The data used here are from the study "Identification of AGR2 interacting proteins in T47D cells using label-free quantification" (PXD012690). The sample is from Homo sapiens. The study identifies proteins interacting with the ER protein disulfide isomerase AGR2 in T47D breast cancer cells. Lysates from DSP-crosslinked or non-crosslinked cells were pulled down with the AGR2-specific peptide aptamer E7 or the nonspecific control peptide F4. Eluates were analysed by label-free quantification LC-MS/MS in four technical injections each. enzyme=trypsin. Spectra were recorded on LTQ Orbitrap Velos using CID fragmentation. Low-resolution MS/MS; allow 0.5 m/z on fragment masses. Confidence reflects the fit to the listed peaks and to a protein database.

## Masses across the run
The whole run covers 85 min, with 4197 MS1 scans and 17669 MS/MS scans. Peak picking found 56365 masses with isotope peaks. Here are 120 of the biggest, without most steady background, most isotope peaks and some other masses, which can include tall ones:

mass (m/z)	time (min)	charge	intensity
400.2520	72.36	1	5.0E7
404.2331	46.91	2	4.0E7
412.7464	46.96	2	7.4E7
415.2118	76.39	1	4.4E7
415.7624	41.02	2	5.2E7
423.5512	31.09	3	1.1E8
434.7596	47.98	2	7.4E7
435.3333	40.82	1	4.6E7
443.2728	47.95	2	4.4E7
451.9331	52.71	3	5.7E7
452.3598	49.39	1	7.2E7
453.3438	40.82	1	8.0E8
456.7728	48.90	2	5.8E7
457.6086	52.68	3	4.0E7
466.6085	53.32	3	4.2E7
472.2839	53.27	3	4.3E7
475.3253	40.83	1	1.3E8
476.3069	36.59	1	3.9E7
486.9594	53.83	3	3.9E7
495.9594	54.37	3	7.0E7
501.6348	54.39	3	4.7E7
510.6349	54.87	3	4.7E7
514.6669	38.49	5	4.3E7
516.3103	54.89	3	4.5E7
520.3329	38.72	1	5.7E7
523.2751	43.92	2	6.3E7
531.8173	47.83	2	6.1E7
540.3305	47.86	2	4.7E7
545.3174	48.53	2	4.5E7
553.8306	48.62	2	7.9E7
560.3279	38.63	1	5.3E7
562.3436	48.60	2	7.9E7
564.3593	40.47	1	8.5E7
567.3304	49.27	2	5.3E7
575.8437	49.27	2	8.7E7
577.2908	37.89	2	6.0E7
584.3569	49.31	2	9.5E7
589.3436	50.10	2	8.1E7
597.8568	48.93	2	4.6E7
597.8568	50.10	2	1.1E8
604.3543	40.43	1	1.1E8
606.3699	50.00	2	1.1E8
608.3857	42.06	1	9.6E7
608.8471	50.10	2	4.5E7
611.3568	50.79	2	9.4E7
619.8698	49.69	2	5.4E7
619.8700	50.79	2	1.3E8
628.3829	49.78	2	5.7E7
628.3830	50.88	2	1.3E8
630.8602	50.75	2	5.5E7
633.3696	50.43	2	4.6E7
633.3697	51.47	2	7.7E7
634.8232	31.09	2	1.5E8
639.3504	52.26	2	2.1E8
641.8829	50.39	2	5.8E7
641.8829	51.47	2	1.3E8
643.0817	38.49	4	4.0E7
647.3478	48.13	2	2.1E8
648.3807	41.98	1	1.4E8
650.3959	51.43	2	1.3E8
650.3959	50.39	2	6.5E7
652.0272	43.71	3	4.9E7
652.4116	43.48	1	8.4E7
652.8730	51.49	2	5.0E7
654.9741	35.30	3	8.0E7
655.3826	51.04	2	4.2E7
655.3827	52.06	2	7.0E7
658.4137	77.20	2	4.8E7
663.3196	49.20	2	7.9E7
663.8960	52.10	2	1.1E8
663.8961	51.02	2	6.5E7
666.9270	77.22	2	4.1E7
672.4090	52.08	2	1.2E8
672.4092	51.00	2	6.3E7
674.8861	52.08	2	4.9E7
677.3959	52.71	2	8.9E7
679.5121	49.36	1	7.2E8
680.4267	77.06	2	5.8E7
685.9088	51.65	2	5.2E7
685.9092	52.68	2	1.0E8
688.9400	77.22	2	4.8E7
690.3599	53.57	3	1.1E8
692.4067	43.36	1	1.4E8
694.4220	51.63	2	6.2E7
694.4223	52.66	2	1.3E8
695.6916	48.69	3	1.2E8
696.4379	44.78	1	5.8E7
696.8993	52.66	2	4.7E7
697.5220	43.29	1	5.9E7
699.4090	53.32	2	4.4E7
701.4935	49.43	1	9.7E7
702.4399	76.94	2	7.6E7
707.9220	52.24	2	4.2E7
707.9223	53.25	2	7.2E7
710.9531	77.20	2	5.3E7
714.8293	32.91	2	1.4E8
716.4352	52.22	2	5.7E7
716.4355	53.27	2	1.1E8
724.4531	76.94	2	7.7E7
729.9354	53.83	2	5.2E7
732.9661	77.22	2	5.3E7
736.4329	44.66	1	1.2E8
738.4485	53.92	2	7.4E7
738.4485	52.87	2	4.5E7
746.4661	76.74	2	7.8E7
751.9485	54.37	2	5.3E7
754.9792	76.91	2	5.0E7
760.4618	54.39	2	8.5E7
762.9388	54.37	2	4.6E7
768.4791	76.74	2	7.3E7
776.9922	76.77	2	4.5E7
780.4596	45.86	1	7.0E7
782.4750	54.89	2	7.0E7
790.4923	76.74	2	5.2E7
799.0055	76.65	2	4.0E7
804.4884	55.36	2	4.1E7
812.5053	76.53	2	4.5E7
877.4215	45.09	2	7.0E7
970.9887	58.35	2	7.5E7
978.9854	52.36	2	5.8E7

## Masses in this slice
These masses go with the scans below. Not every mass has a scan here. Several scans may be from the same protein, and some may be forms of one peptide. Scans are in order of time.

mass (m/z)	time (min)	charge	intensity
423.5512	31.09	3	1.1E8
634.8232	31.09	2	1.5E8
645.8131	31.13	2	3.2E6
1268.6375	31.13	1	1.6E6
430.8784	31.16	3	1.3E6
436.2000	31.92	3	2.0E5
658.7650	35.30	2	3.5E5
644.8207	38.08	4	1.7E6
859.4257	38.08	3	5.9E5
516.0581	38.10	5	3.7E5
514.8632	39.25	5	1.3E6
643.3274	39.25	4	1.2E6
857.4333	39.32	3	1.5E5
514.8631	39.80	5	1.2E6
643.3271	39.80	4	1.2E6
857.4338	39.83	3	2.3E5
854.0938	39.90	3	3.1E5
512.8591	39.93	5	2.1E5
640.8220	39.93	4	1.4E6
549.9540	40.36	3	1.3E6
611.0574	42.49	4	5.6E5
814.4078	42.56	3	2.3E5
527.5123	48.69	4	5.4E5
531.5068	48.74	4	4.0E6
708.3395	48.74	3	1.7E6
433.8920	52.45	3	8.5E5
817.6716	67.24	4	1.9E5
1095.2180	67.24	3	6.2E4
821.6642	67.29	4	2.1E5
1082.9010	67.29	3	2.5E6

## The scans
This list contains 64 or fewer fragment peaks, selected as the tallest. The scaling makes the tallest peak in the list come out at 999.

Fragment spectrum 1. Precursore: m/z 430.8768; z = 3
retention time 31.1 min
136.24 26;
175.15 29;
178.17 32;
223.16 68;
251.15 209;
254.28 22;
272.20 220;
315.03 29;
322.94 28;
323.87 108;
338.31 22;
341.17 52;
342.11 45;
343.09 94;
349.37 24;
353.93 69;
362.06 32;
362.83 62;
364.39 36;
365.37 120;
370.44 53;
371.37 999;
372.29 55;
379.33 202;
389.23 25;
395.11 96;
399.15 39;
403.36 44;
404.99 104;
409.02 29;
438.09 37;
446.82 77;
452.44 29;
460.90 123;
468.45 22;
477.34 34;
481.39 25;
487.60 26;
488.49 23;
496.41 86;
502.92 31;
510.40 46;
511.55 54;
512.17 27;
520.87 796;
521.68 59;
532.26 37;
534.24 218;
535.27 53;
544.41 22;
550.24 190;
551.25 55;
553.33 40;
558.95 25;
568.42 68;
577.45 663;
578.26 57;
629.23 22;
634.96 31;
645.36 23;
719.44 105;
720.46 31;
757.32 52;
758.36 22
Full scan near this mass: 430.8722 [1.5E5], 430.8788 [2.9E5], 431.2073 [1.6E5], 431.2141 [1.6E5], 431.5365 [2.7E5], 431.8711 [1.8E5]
Annotation:
m/z 175.15: y_1
m/z 223.16: a_2
m/z 251.15: b_2
m/z 272.20: y_2
m/z 371.37: y_3
m/z 372.29: y_3+i
m/z 379.33: b_7(2+)
m/z 460.90: b_8(2+)
m/z 477.34: y_8(2+)
m/z 520.87: y_9(2+)
m/z 534.24: y_4
m/z 535.27: y_4+i
m/z 550.24: b_10-NH3(2+) or b_10-H2O(2+)
m/z 577.45: y_10(2+)
m/z 629.23: b_6
m/z 719.44: y_6
m/z 720.46: y_6+i
m/z 757.32: b_7
m/z 758.36: b_7+i
Interpretation: HLSPDGQYVPR plus a sodium ion in place of a proton (+21.982 Da), site not determined
How sure: 0.90

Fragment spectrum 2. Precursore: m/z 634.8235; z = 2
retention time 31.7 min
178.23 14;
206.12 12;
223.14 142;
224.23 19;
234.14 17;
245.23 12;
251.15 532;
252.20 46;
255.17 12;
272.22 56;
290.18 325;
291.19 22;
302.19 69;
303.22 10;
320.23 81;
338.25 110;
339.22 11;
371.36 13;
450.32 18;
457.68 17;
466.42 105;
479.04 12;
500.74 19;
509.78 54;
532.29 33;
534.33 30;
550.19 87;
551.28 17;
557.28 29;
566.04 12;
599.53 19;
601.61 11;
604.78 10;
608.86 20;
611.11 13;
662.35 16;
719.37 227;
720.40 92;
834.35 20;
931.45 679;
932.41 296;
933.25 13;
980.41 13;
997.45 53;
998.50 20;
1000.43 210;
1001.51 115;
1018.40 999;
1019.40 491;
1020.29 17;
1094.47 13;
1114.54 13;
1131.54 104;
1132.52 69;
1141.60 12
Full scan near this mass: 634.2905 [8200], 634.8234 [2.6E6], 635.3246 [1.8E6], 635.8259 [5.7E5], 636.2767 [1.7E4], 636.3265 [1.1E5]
Compared with scan 1, this peptide measures about 21.98 Da lighter. The peaks in common include that scan's b_2, y_2, y_4 and y_6. Shifted by that mass, divided by the ion's charge: that scan's y_8(2+) to 466.42, y_9(2+) to 509.78.
Annotation:
m/z 223.14: a_2
m/z 251.15: b_2
m/z 272.22: y_2
m/z 320.23: b_3-H2O
m/z 338.25: b_3
m/z 466.42: y_8(2+)
m/z 509.78: y_9(2+)
m/z 532.29: b_5-H2O
m/z 534.33: y_4
m/z 550.19: b_5
m/z 551.28: b_5+i
m/z 557.28: y_10-H2O(2+)
m/z 719.37: y_6
m/z 720.40: y_6+i
m/z 834.35: y_7
m/z 931.45: y_8
m/z 932.41: y_8+i
m/z 997.45: b_9
m/z 998.50: b_9+i
m/z 1000.43: y_9-H2O
m/z 1001.51: y_9-H2O+i
m/z 1018.40: y_9
m/z 1019.40: y_9+i
m/z 1094.47: b_10
m/z 1131.54: y_10
m/z 1132.52: y_10+i
Interpretation: HLSPDGQYVPR
How sure: 0.99

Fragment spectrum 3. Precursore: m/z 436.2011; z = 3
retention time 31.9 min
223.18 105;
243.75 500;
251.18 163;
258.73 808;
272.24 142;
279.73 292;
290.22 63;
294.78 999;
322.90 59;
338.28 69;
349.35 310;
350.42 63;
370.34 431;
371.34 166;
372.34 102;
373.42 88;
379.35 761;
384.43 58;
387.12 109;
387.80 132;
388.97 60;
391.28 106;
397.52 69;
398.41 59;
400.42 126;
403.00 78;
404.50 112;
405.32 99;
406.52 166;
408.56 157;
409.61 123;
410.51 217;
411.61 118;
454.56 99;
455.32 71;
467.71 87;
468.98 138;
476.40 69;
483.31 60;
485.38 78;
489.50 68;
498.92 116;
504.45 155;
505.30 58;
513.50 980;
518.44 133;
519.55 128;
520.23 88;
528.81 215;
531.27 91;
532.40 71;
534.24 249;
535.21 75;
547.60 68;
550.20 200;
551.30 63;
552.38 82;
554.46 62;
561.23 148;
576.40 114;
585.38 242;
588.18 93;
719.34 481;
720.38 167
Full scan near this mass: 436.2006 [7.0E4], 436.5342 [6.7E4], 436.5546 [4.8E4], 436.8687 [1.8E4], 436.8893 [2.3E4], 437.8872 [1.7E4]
Compared with scan 2, the neutral mass is about 37.95 Da heavier. Shared peaks include that scan's b_2, b_3, y_2, y_4 and y_6. Moved by the same mass, divided by the ion's charge: scan 2's b_5 to 588.18, y_8(2+) to 485.38, y_9(2+) to 528.81.
Annotation:
m/z 223.18: a_2
m/z 251.18: b_2
m/z 272.24: y_2
m/z 294.78: b_5(2+)
m/z 338.28: b_3
m/z 387.12: b_7(2+)
m/z 468.98: b_8(2+)
m/z 485.38: y_8(2+)
m/z 518.44: b_9(2+)
m/z 528.81: y_9(2+)
m/z 534.24: y_4
m/z 535.21: y_4+i
m/z 585.38: y_10(2+)
m/z 588.18: b_5
m/z 719.34: y_6
m/z 720.38: y_6+i
Interpretation: HLSPDGQYVPR + a calcium ion in place of two protons (+37.947 Da) (site open)
How sure: 0.90

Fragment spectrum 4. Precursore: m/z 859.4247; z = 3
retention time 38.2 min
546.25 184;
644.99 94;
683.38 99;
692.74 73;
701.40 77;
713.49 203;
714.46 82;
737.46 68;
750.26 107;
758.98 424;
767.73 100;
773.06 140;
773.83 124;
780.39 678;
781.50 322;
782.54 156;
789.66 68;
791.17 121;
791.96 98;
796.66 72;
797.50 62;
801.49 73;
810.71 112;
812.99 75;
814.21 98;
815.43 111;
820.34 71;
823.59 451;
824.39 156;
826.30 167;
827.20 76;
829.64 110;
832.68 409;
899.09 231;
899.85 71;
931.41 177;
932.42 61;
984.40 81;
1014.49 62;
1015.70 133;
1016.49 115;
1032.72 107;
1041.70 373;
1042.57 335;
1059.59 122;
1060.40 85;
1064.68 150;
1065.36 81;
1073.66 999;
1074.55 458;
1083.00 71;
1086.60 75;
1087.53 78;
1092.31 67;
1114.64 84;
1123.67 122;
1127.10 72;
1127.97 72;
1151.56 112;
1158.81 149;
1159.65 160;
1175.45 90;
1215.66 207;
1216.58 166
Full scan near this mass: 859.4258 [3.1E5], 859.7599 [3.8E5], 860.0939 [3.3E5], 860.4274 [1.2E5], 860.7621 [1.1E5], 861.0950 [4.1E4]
Annotation:
m/z 546.25: y_5
m/z 644.99: y_11(2+) or b_11(2+)
m/z 683.38: y_6
m/z 701.40: b_12(2+)
m/z 713.49: y_12(2+)
m/z 758.98: b_13(2+) or y_19(3+)
m/z 780.39: y_7
m/z 781.50: y_7+i
m/z 823.59: b_14(2+)
m/z 899.09: b_15(2+)
m/z 931.41: y_8
m/z 932.42: y_8+i
m/z 1014.49: b_9
m/z 1059.59: b_18(2+)
m/z 1073.66: y_18(2+)
m/z 1114.64: b_19-H2O(2+)
m/z 1123.67: b_19(2+) or a_10
m/z 1151.56: b_10
m/z 1175.45: y_10
m/z 1215.66: b_21(2+)
Interpretation: TSNKPLM[Oxidation]IIHHLDEC[Trioxidation]PHSQALK
How sure: 0.90

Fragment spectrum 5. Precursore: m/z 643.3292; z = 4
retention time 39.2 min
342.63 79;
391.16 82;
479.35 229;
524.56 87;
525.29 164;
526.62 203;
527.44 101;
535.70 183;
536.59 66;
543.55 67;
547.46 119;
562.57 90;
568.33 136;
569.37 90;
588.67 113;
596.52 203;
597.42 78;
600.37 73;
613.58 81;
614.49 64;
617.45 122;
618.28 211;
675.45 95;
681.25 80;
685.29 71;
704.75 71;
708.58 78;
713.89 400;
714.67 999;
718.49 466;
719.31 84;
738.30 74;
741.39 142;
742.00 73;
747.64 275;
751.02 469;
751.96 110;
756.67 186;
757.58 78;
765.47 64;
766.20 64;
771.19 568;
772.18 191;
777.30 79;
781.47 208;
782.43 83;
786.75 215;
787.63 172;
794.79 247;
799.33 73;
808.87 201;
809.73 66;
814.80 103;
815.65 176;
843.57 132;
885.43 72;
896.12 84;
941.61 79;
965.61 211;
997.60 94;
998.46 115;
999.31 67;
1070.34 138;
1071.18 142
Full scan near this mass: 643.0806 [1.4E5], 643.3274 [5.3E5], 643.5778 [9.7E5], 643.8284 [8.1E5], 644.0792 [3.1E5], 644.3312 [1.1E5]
Annotation:
m/z 342.63: y_6(2+)
m/z 391.16: y_7(2+)
m/z 479.35: y_12(3+)
m/z 535.70: y_9(2+)
m/z 568.33: b_10(2+)
m/z 600.37: y_15(3+)
m/z 713.89: y_18(3+)
m/z 718.49: y_12(2+)
m/z 751.02: b_13(2+)
m/z 771.19: b_20(3+)
m/z 781.47: y_7
m/z 782.43: y_7+i
m/z 786.75: y_13(2+)
m/z 794.79: y_20(3+)
m/z 808.87: b_21(3+)
m/z 815.65: b_14(2+)
m/z 843.57: y_14(2+)
m/z 885.43: b_8
m/z 965.61: y_16(2+)
m/z 998.46: b_9
m/z 999.31: b_9+i
m/z 1070.34: y_9
Interpretation: TSNKPLMIIHHLDEC[Carbamidomethyl]PHSQ[Deamidated]ALK
How sure: 0.90

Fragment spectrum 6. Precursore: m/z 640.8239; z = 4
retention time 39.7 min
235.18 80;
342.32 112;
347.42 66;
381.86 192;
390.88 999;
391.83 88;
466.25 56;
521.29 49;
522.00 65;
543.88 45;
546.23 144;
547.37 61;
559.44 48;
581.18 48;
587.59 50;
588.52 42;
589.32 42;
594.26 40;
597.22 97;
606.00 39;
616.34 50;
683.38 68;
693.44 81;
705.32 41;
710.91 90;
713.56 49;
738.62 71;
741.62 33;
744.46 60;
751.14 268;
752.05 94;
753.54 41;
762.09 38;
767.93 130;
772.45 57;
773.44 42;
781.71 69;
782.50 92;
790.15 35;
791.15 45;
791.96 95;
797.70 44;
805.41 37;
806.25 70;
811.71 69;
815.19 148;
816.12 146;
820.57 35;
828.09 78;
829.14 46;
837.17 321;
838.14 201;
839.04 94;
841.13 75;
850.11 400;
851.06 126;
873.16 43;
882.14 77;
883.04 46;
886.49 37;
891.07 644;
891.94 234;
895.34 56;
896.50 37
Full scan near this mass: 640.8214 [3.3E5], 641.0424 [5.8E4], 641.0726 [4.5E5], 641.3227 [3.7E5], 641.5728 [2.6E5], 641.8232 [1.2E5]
Relative to scan 4, this peptide measures about 15.99 Da lighter. Shared peaks include scan 4's y_5, y_6 and y_12(2+). Moved by the same mass, divided by the ion's charge: scan 4's b_12(2+) to 693.44, b_15(2+) to 891.07.
Annotation:
m/z 342.32: y_6(2+)
m/z 390.88: y_7(2+)
m/z 546.23: y_5
m/z 547.37: y_5+i
m/z 597.22: y_15(3+)
m/z 683.38: y_6
m/z 693.44: b_12(2+)
m/z 710.91: y_18(3+)
m/z 713.56: y_12(2+)
m/z 751.14: b_13(2+)
m/z 767.93: b_20(3+)
m/z 772.45: b_7
m/z 891.07: b_15(2+)
Interpretation: TSNKPLMIIHHLDEC[Trioxidation]PHSQALK
How sure: 0.90

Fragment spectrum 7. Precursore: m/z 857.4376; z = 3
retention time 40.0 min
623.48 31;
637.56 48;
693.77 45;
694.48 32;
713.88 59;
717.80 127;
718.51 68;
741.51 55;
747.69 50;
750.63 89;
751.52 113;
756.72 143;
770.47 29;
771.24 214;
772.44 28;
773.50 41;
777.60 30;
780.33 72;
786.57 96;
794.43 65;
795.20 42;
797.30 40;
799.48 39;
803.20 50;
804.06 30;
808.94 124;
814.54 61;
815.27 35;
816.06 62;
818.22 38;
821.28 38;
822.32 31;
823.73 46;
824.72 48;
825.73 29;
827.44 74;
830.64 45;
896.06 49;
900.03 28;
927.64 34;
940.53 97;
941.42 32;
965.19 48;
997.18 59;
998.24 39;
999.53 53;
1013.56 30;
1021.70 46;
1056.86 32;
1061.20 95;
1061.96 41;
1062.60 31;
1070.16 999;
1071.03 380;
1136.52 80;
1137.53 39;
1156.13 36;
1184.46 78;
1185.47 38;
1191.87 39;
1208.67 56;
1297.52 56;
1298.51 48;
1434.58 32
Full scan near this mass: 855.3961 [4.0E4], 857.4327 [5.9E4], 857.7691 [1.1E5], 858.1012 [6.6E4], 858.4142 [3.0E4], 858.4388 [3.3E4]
The same neutral mass as scan 5, in a different charge state. A modification may sit on another residue here, which would move the fragments between the two sites. The peaks in common include that scan's b_20(3+), b_21(3+) and y_13(2+).
Annotation:
m/z 693.77: b_12(2+)
m/z 717.80: y_12(2+)
m/z 751.52: b_13(2+)
m/z 756.72: y_19(3+)
m/z 771.24: b_20(3+)
m/z 780.33: y_7
m/z 786.57: y_13(2+)
m/z 808.94: b_21(3+)
m/z 940.53: y_8
m/z 941.42: y_8+i
m/z 999.53: b_9
m/z 1061.20: y_18-H2O(2+)
m/z 1070.16: y_18(2+)
m/z 1136.52: b_10
m/z 1137.53: b_10+i
m/z 1184.46: y_10
m/z 1185.47: y_10+i
m/z 1297.52: y_11
m/z 1298.51: y_11+i
m/z 1434.58: y_12
Interpretation: TSN[Deamidated]KPLMIIHHLDEC[Carbamidomethyl]PHSQALK
How sure: 0.85

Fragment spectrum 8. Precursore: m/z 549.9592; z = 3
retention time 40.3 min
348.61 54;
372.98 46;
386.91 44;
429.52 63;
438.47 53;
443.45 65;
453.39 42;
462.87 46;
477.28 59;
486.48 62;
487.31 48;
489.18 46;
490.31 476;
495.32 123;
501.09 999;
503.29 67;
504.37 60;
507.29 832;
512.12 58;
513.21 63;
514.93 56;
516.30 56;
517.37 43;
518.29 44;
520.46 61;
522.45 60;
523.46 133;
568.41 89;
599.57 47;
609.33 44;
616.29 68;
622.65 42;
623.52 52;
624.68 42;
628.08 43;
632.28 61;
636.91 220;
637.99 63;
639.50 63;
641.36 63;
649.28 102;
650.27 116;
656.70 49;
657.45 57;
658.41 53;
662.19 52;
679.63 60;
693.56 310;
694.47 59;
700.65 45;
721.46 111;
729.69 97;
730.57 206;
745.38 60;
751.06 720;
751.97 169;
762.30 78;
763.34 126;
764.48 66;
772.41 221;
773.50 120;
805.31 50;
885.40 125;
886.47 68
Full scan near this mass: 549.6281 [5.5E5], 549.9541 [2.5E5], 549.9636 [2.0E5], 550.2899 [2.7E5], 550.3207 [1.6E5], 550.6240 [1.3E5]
Relative to scan 6, the neutral mass is about 912.41 Da lighter. Shared peaks include scan 6's b_7, b_12(2+) and b_13(2+).
Annotation:
m/z 501.09: b_13(3+)
m/z 513.21: y_4
m/z 568.41: b_10(2+)
m/z 636.91: b_11(2+)
m/z 641.36: b_6
m/z 650.27: y_5
m/z 693.56: b_12(2+)
m/z 721.46: y_12-H2O(2+)
m/z 730.57: y_12(2+)
m/z 751.06: b_13(2+)
m/z 763.34: y_6
m/z 764.48: y_6+i
m/z 772.41: b_7
m/z 773.50: b_7+i
m/z 885.40: b_8
m/z 886.47: b_8+i
Interpretation: TSNKPLMIIHHLDE
How sure: 0.99

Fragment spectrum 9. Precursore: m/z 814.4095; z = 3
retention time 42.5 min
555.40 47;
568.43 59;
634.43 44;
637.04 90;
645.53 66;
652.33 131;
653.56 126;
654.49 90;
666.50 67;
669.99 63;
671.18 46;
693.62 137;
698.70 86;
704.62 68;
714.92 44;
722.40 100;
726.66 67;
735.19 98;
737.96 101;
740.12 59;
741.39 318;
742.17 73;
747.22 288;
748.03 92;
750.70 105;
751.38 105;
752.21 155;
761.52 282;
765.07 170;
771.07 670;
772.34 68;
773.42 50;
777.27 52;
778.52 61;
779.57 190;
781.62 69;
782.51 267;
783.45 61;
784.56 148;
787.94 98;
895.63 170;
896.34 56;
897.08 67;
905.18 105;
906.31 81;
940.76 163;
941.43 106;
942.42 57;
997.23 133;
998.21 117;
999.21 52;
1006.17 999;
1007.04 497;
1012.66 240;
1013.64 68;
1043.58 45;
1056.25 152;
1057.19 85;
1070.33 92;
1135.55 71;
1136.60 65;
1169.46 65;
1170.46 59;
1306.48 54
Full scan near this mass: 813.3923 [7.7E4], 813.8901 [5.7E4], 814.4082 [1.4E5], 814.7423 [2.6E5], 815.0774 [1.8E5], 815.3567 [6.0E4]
Against scan 8, this peptide measures about 793.35 Da heavier. Recurring here: that scan's b_7, b_10(2+), b_11(2+), b_12(2+) and b_13(2+). Moved by the same mass: scan 8's y_4 to 1306.48 (y_11 here).
Annotation:
m/z 555.40: y_5
m/z 568.43: b_10(2+)
m/z 637.04: b_11(2+)
m/z 652.33: y_6
m/z 693.62: b_12(2+)
m/z 722.40: y_12(2+)
m/z 747.22: b_19(3+)
m/z 750.70: b_13(2+)
m/z 771.07: b_20(3+)
m/z 772.34: b_7
m/z 895.63: b_15(2+)
m/z 941.43: y_8
m/z 942.42: y_8+i
m/z 1006.17: y_17(2+)
m/z 1012.66: b_17(2+)
m/z 1056.25: y_9 or b_18(2+)
m/z 1070.33: y_18(2+)
m/z 1135.55: b_10
m/z 1136.60: b_10+i
m/z 1169.46: y_10
m/z 1306.48: y_11
Interpretation: TSNKPLMIIHHLDEC[Carbamidomethyl]PHSQAL
How sure: 0.99

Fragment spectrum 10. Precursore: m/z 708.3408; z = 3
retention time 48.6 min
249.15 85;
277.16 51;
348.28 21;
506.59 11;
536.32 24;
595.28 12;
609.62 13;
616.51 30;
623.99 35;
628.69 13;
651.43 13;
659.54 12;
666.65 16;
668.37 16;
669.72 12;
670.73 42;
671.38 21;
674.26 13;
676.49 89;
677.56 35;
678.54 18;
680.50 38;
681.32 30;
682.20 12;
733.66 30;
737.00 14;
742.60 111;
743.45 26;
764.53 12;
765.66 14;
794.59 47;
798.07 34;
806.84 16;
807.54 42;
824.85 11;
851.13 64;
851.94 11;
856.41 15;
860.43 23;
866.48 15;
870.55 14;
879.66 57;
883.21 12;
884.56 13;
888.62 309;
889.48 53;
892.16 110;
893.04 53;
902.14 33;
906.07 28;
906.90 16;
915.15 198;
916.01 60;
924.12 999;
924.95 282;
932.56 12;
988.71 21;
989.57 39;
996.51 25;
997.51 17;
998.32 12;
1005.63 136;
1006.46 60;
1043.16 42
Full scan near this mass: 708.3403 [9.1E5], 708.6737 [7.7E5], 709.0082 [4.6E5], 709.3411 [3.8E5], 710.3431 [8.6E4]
Annotation:
m/z 249.15: a_2
m/z 277.16: b_2
m/z 348.28: b_3
m/z 536.32: y_4
m/z 623.99: b_11(2+)
m/z 680.50: b_12(2+)
m/z 794.59: b_14(2+)
m/z 860.43: y_7-NH3
m/z 888.62: y_15(2+)
m/z 915.15: y_16-H2O(2+)
m/z 924.12: y_16(2+)
m/z 1005.63: y_17(2+)
Interpretation: LYAYEPADTALLLDNM[Oxidation]KK + a calcium ion in place of two protons (+37.947 Da) (site open)
How sure: 0.90

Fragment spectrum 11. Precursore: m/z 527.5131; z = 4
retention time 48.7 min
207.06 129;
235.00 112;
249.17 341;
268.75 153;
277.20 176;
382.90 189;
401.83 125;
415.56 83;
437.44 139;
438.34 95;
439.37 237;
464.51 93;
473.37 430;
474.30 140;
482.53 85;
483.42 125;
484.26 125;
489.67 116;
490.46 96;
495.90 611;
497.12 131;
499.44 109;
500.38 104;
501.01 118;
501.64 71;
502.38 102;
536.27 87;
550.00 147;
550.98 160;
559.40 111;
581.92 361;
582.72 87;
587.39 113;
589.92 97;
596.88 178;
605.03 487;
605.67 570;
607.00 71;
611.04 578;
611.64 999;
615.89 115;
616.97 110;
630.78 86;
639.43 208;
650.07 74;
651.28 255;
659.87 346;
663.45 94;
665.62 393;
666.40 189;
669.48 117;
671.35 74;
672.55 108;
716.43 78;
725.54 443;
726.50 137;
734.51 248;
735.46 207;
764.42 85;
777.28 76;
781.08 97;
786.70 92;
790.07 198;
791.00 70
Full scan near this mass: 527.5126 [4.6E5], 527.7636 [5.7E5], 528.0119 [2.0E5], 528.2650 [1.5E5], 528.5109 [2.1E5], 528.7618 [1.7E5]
Compared with scan 10, the neutral mass is about 15.98 Da lighter. Shared peaks include that scan's b_2 and y_4. Shifted by that mass, divided by the ion's charge: scan 10's b_11(2+) to 615.89, b_12(2+) to 672.55, b_14(2+) to 786.70.
Annotation:
m/z 249.17: a_2
m/z 277.20: b_2
m/z 495.90: y_8(2+)
m/z 536.27: y_4
m/z 559.40: b_10(2+)
m/z 581.92: y_10(2+)
m/z 607.00: b_11-H2O(2+)
m/z 611.04: y_16(3+)
m/z 615.89: b_11(2+)
m/z 639.43: y_11(2+)
m/z 651.28: y_5
m/z 665.62: y_17(3+)
m/z 672.55: b_12(2+)
m/z 764.42: y_6
m/z 777.28: b_14-H2O(2+)
m/z 786.70: b_14(2+)
Interpretation: LYAYEPADTALLLDNM[Oxidation]KK with a sodium ion in place of a proton (+21.982 Da) (unlocalised)
How sure: 0.90

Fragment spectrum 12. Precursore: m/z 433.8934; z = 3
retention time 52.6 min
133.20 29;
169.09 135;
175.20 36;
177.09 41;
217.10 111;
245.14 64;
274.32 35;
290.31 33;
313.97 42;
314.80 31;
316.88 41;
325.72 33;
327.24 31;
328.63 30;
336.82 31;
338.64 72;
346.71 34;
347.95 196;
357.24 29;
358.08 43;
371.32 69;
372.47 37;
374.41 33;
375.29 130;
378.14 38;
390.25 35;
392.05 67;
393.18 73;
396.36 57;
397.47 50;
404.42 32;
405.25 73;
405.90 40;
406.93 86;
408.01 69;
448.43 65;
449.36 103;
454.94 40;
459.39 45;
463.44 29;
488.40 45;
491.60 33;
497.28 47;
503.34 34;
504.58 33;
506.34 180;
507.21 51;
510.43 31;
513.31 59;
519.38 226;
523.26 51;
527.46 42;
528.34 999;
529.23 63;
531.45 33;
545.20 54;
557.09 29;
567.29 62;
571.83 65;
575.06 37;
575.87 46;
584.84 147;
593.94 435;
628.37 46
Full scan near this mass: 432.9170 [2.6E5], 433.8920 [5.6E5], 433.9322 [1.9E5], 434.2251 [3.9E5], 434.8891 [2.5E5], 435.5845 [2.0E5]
Annotation:
m/z 175.20: y_1
m/z 217.10: a_2
m/z 245.14: b_2
m/z 375.29: y_3
m/z 406.93: b_7(2+)
m/z 488.40: y_4
m/z 519.38: y_9-H2O(2+)
m/z 528.34: y_9(2+)
m/z 584.84: y_10-H2O(2+)
m/z 593.94: y_10(2+)
m/z 628.37: b_5
Interpretation: IMFVDPSLTVR + a sodium ion in place of a proton (+21.982 Da) (site open)
How sure: 0.90

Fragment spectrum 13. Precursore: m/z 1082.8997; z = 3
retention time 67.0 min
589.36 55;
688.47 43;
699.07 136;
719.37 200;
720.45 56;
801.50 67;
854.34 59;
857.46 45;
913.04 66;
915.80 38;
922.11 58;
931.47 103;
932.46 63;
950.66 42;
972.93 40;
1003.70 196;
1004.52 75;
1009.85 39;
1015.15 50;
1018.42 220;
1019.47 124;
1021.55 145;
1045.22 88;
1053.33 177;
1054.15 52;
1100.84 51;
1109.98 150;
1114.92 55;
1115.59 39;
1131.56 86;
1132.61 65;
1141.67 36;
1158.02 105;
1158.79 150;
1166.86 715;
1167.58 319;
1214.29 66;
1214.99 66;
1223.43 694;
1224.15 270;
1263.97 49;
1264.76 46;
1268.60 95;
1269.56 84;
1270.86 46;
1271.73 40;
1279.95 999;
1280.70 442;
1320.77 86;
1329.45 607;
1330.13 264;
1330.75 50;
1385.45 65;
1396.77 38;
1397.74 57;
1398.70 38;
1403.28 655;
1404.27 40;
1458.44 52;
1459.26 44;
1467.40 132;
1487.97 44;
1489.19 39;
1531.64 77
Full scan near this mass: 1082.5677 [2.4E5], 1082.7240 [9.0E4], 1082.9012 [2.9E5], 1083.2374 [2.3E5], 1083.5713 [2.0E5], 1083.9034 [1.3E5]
Compared with scan 2, the neutral mass is about 1978.04 Da heavier. Recurring here: that scan's y_6, y_8, y_9 and y_10.
Annotation:
m/z 589.36: b_5
m/z 688.47: b_6
m/z 699.07: y_12(2+)
m/z 719.37: y_6
m/z 720.45: y_6+i
m/z 801.50: b_7
m/z 857.46: y_15(2+)
m/z 922.11: y_16(2+)
m/z 931.47: y_8
m/z 932.46: y_8+i
m/z 1003.70: y_17(2+)
m/z 1018.42: y_9
m/z 1019.47: y_9+i
m/z 1021.55: y_26(3+)
m/z 1045.22: y_27(3+)
m/z 1053.33: y_18(2+)
m/z 1109.98: y_19(2+)
m/z 1131.56: y_10
m/z 1132.61: y_10+i
m/z 1158.02: y_20-H2O(2+)
m/z 1158.79: b_20(2+)
m/z 1166.86: y_20(2+)
m/z 1223.43: y_21(2+)
m/z 1268.60: y_11
m/z 1269.56: y_11+i
m/z 1279.95: y_22(2+)
m/z 1320.77: y_23-H2O(2+)
m/z 1329.45: y_23(2+)
m/z 1396.77: y_12
m/z 1403.28: y_24(2+)
m/z 1467.40: y_25(2+)
Interpretation: LAEQFVLLN[Deamidated]LVYETTDKHLSPDGQYVPR
How sure: 0.50
Runners-up: LAEQFVLLNLVYETTDKHLSPDGQ[Deamidated]YVPR (prob. 0.35)

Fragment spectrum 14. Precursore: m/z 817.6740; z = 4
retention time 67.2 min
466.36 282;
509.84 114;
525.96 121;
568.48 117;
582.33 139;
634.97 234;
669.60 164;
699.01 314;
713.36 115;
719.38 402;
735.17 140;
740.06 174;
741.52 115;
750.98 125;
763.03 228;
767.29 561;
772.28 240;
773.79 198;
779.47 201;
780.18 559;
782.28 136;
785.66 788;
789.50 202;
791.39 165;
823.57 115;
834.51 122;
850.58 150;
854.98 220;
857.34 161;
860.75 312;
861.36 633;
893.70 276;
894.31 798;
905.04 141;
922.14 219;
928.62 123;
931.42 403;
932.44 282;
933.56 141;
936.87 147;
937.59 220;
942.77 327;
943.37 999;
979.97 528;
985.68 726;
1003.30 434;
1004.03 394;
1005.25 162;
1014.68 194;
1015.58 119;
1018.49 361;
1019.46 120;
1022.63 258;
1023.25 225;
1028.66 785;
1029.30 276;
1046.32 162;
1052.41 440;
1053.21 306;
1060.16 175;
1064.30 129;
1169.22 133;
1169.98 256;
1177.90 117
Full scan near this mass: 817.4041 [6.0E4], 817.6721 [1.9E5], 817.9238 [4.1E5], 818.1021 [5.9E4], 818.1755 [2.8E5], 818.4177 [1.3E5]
Annotation: -
Interpretation: unidentified

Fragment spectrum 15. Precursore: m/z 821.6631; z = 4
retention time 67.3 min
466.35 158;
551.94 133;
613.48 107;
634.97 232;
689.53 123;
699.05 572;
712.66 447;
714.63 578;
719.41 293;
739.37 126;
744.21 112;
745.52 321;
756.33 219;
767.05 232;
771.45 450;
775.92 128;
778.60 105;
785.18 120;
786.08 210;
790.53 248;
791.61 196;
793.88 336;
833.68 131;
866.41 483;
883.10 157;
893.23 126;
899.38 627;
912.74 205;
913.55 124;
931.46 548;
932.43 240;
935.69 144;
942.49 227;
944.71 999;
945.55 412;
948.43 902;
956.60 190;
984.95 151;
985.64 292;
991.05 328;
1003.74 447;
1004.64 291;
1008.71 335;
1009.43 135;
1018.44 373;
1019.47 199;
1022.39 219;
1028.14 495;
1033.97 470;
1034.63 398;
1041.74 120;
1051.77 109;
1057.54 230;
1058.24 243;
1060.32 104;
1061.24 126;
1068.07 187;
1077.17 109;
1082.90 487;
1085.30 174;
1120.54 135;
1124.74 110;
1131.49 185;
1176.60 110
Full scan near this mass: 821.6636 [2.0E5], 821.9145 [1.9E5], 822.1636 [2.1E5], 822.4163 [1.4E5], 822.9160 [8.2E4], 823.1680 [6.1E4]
Compared with scan 2, the neutral mass is about 2014.99 Da heavier. The peaks in common include scan 2's y_6, y_8, y_9 and y_10.
Annotation:
m/z 634.97: y_11(2+)
m/z 699.05: y_12(2+)
m/z 719.41: y_6
m/z 756.33: y_13(2+) or b_19(3+)
m/z 866.41: y_22(3+)
m/z 899.38: y_23(3+)
m/z 931.46: y_8
m/z 932.43: y_8+i
m/z 944.71: b_16(2+)
m/z 948.43: y_24(3+)
m/z 991.05: y_25(3+)
m/z 1008.71: b_17(2+)
m/z 1018.44: y_9
m/z 1019.47: y_9+i
m/z 1022.39: y_17(2+)
m/z 1033.97: y_26(3+)
m/z 1077.17: b_18(2+)
m/z 1124.74: b_19-H2O(2+) or b_10-NH3
m/z 1131.49: y_10
Interpretation: LAEQFVLLNLVYETTDKHLSPDGQYVPR with a calcium ion in place of two protons (+37.947 Da) (unlocalised)
How sure: 0.90

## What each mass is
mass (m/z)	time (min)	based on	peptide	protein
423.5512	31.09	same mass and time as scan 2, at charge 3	HLSPDGQYVPR	AGR2
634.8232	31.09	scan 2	HLSPDGQYVPR	AGR2
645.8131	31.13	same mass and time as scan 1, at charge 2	HLSPDGQYVPR plus a sodium ion in place of a proton (+21.982 Da), site not determined	AGR2
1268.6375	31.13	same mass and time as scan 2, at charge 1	HLSPDGQYVPR	AGR2
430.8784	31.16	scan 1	HLSPDGQYVPR with a sodium ion in place of a proton (+21.982 Da) (unlocalised)	AGR2
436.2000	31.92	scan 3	HLSPDGQYVPR with a calcium ion in place of two protons (+37.947 Da); the site is not settled	AGR2
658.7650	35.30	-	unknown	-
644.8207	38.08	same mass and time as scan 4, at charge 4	TSNKPLM[Oxidation]IIHHLDEC[Trioxidation]PHSQALK	AGR2
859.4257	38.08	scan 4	TSNKPLM[Oxidation]IIHHLDEC[Trioxidation]PHSQALK	AGR2
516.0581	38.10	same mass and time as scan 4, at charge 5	TSNKPLM[Oxidation]IIHHLDEC[Trioxidation]PHSQALK	AGR2
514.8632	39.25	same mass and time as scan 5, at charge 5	TSNKPLMIIHHLDEC[Carbamidomethyl]PHSQ[Deamidated]ALK	AGR2
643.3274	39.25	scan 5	TSNKPLMIIHHLDEC[Carbamidomethyl]PHSQ[Deamidated]ALK	AGR2
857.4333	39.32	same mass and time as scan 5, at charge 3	TSNKPLMIIHHLDEC[Carbamidomethyl]PHSQ[Deamidated]ALK	AGR2
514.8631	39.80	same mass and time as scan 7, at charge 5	TSN[Deamidated]KPLMIIHHLDEC[Carbamidomethyl]PHSQALK	AGR2
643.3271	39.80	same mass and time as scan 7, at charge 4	TSN[Deamidated]KPLMIIHHLDEC[Carbamidomethyl]PHSQALK	AGR2
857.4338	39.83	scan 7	TSN[Deamidated]KPLMIIHHLDEC[Carbamidomethyl]PHSQALK	AGR2
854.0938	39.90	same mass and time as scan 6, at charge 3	TSNKPLMIIHHLDEC[Trioxidation]PHSQALK	AGR2
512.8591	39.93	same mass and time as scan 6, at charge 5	TSNKPLMIIHHLDEC[Trioxidation]PHSQALK	AGR2
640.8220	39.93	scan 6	TSNKPLMIIHHLDEC[Trioxidation]PHSQALK	AGR2
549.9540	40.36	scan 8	TSNKPLMIIHHLDE	AGR2
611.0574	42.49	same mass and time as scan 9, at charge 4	TSNKPLMIIHHLDEC[Carbamidomethyl]PHSQAL	AGR2
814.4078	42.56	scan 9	TSNKPLMIIHHLDEC[Carbamidomethyl]PHSQAL	AGR2
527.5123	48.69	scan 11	LYAYEPADTALLLDNM[Oxidation]KK plus a sodium ion in place of a proton (+21.982 Da), site not determined	AGR2
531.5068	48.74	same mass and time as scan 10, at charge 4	LYAYEPADTALLLDNM[Oxidation]KK with a calcium ion in place of two protons (+37.947 Da); the site is not settled	AGR2
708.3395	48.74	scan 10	LYAYEPADTALLLDNM[Oxidation]KK and a calcium ion in place of two protons (+37.947 Da), position not fixed by the fragments	AGR2
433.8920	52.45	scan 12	IMFVDPSLTVR with a sodium ion in place of a proton (+21.982 Da); the site is not settled	AGR2 (or a close relative)
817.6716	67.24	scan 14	unknown	-
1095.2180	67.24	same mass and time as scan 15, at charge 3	LAEQFVLLNLVYETTDKHLSPDGQYVPR + a calcium ion in place of two protons (+37.947 Da) (site open)	AGR2
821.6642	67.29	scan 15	LAEQFVLLNLVYETTDKHLSPDGQYVPR + a calcium ion in place of two protons (+37.947 Da) (site open)	AGR2
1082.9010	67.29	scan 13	LAEQFVLLN[Deamidated]LVYETTDKHLSPDGQYVPR (site uncertain)	AGR2

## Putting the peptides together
- Scans 1, 2, 3, 4, 5, 6, 7, 8, 9, 10, 11, 12, 13 and 15: 7 peptides of Anterior gradient protein 2 homolog (AGR2, O95994). These scans cover residues 67-88, 100-138 and 149-166 of its 175 residues. 1 of the peptides could also come from a close relative.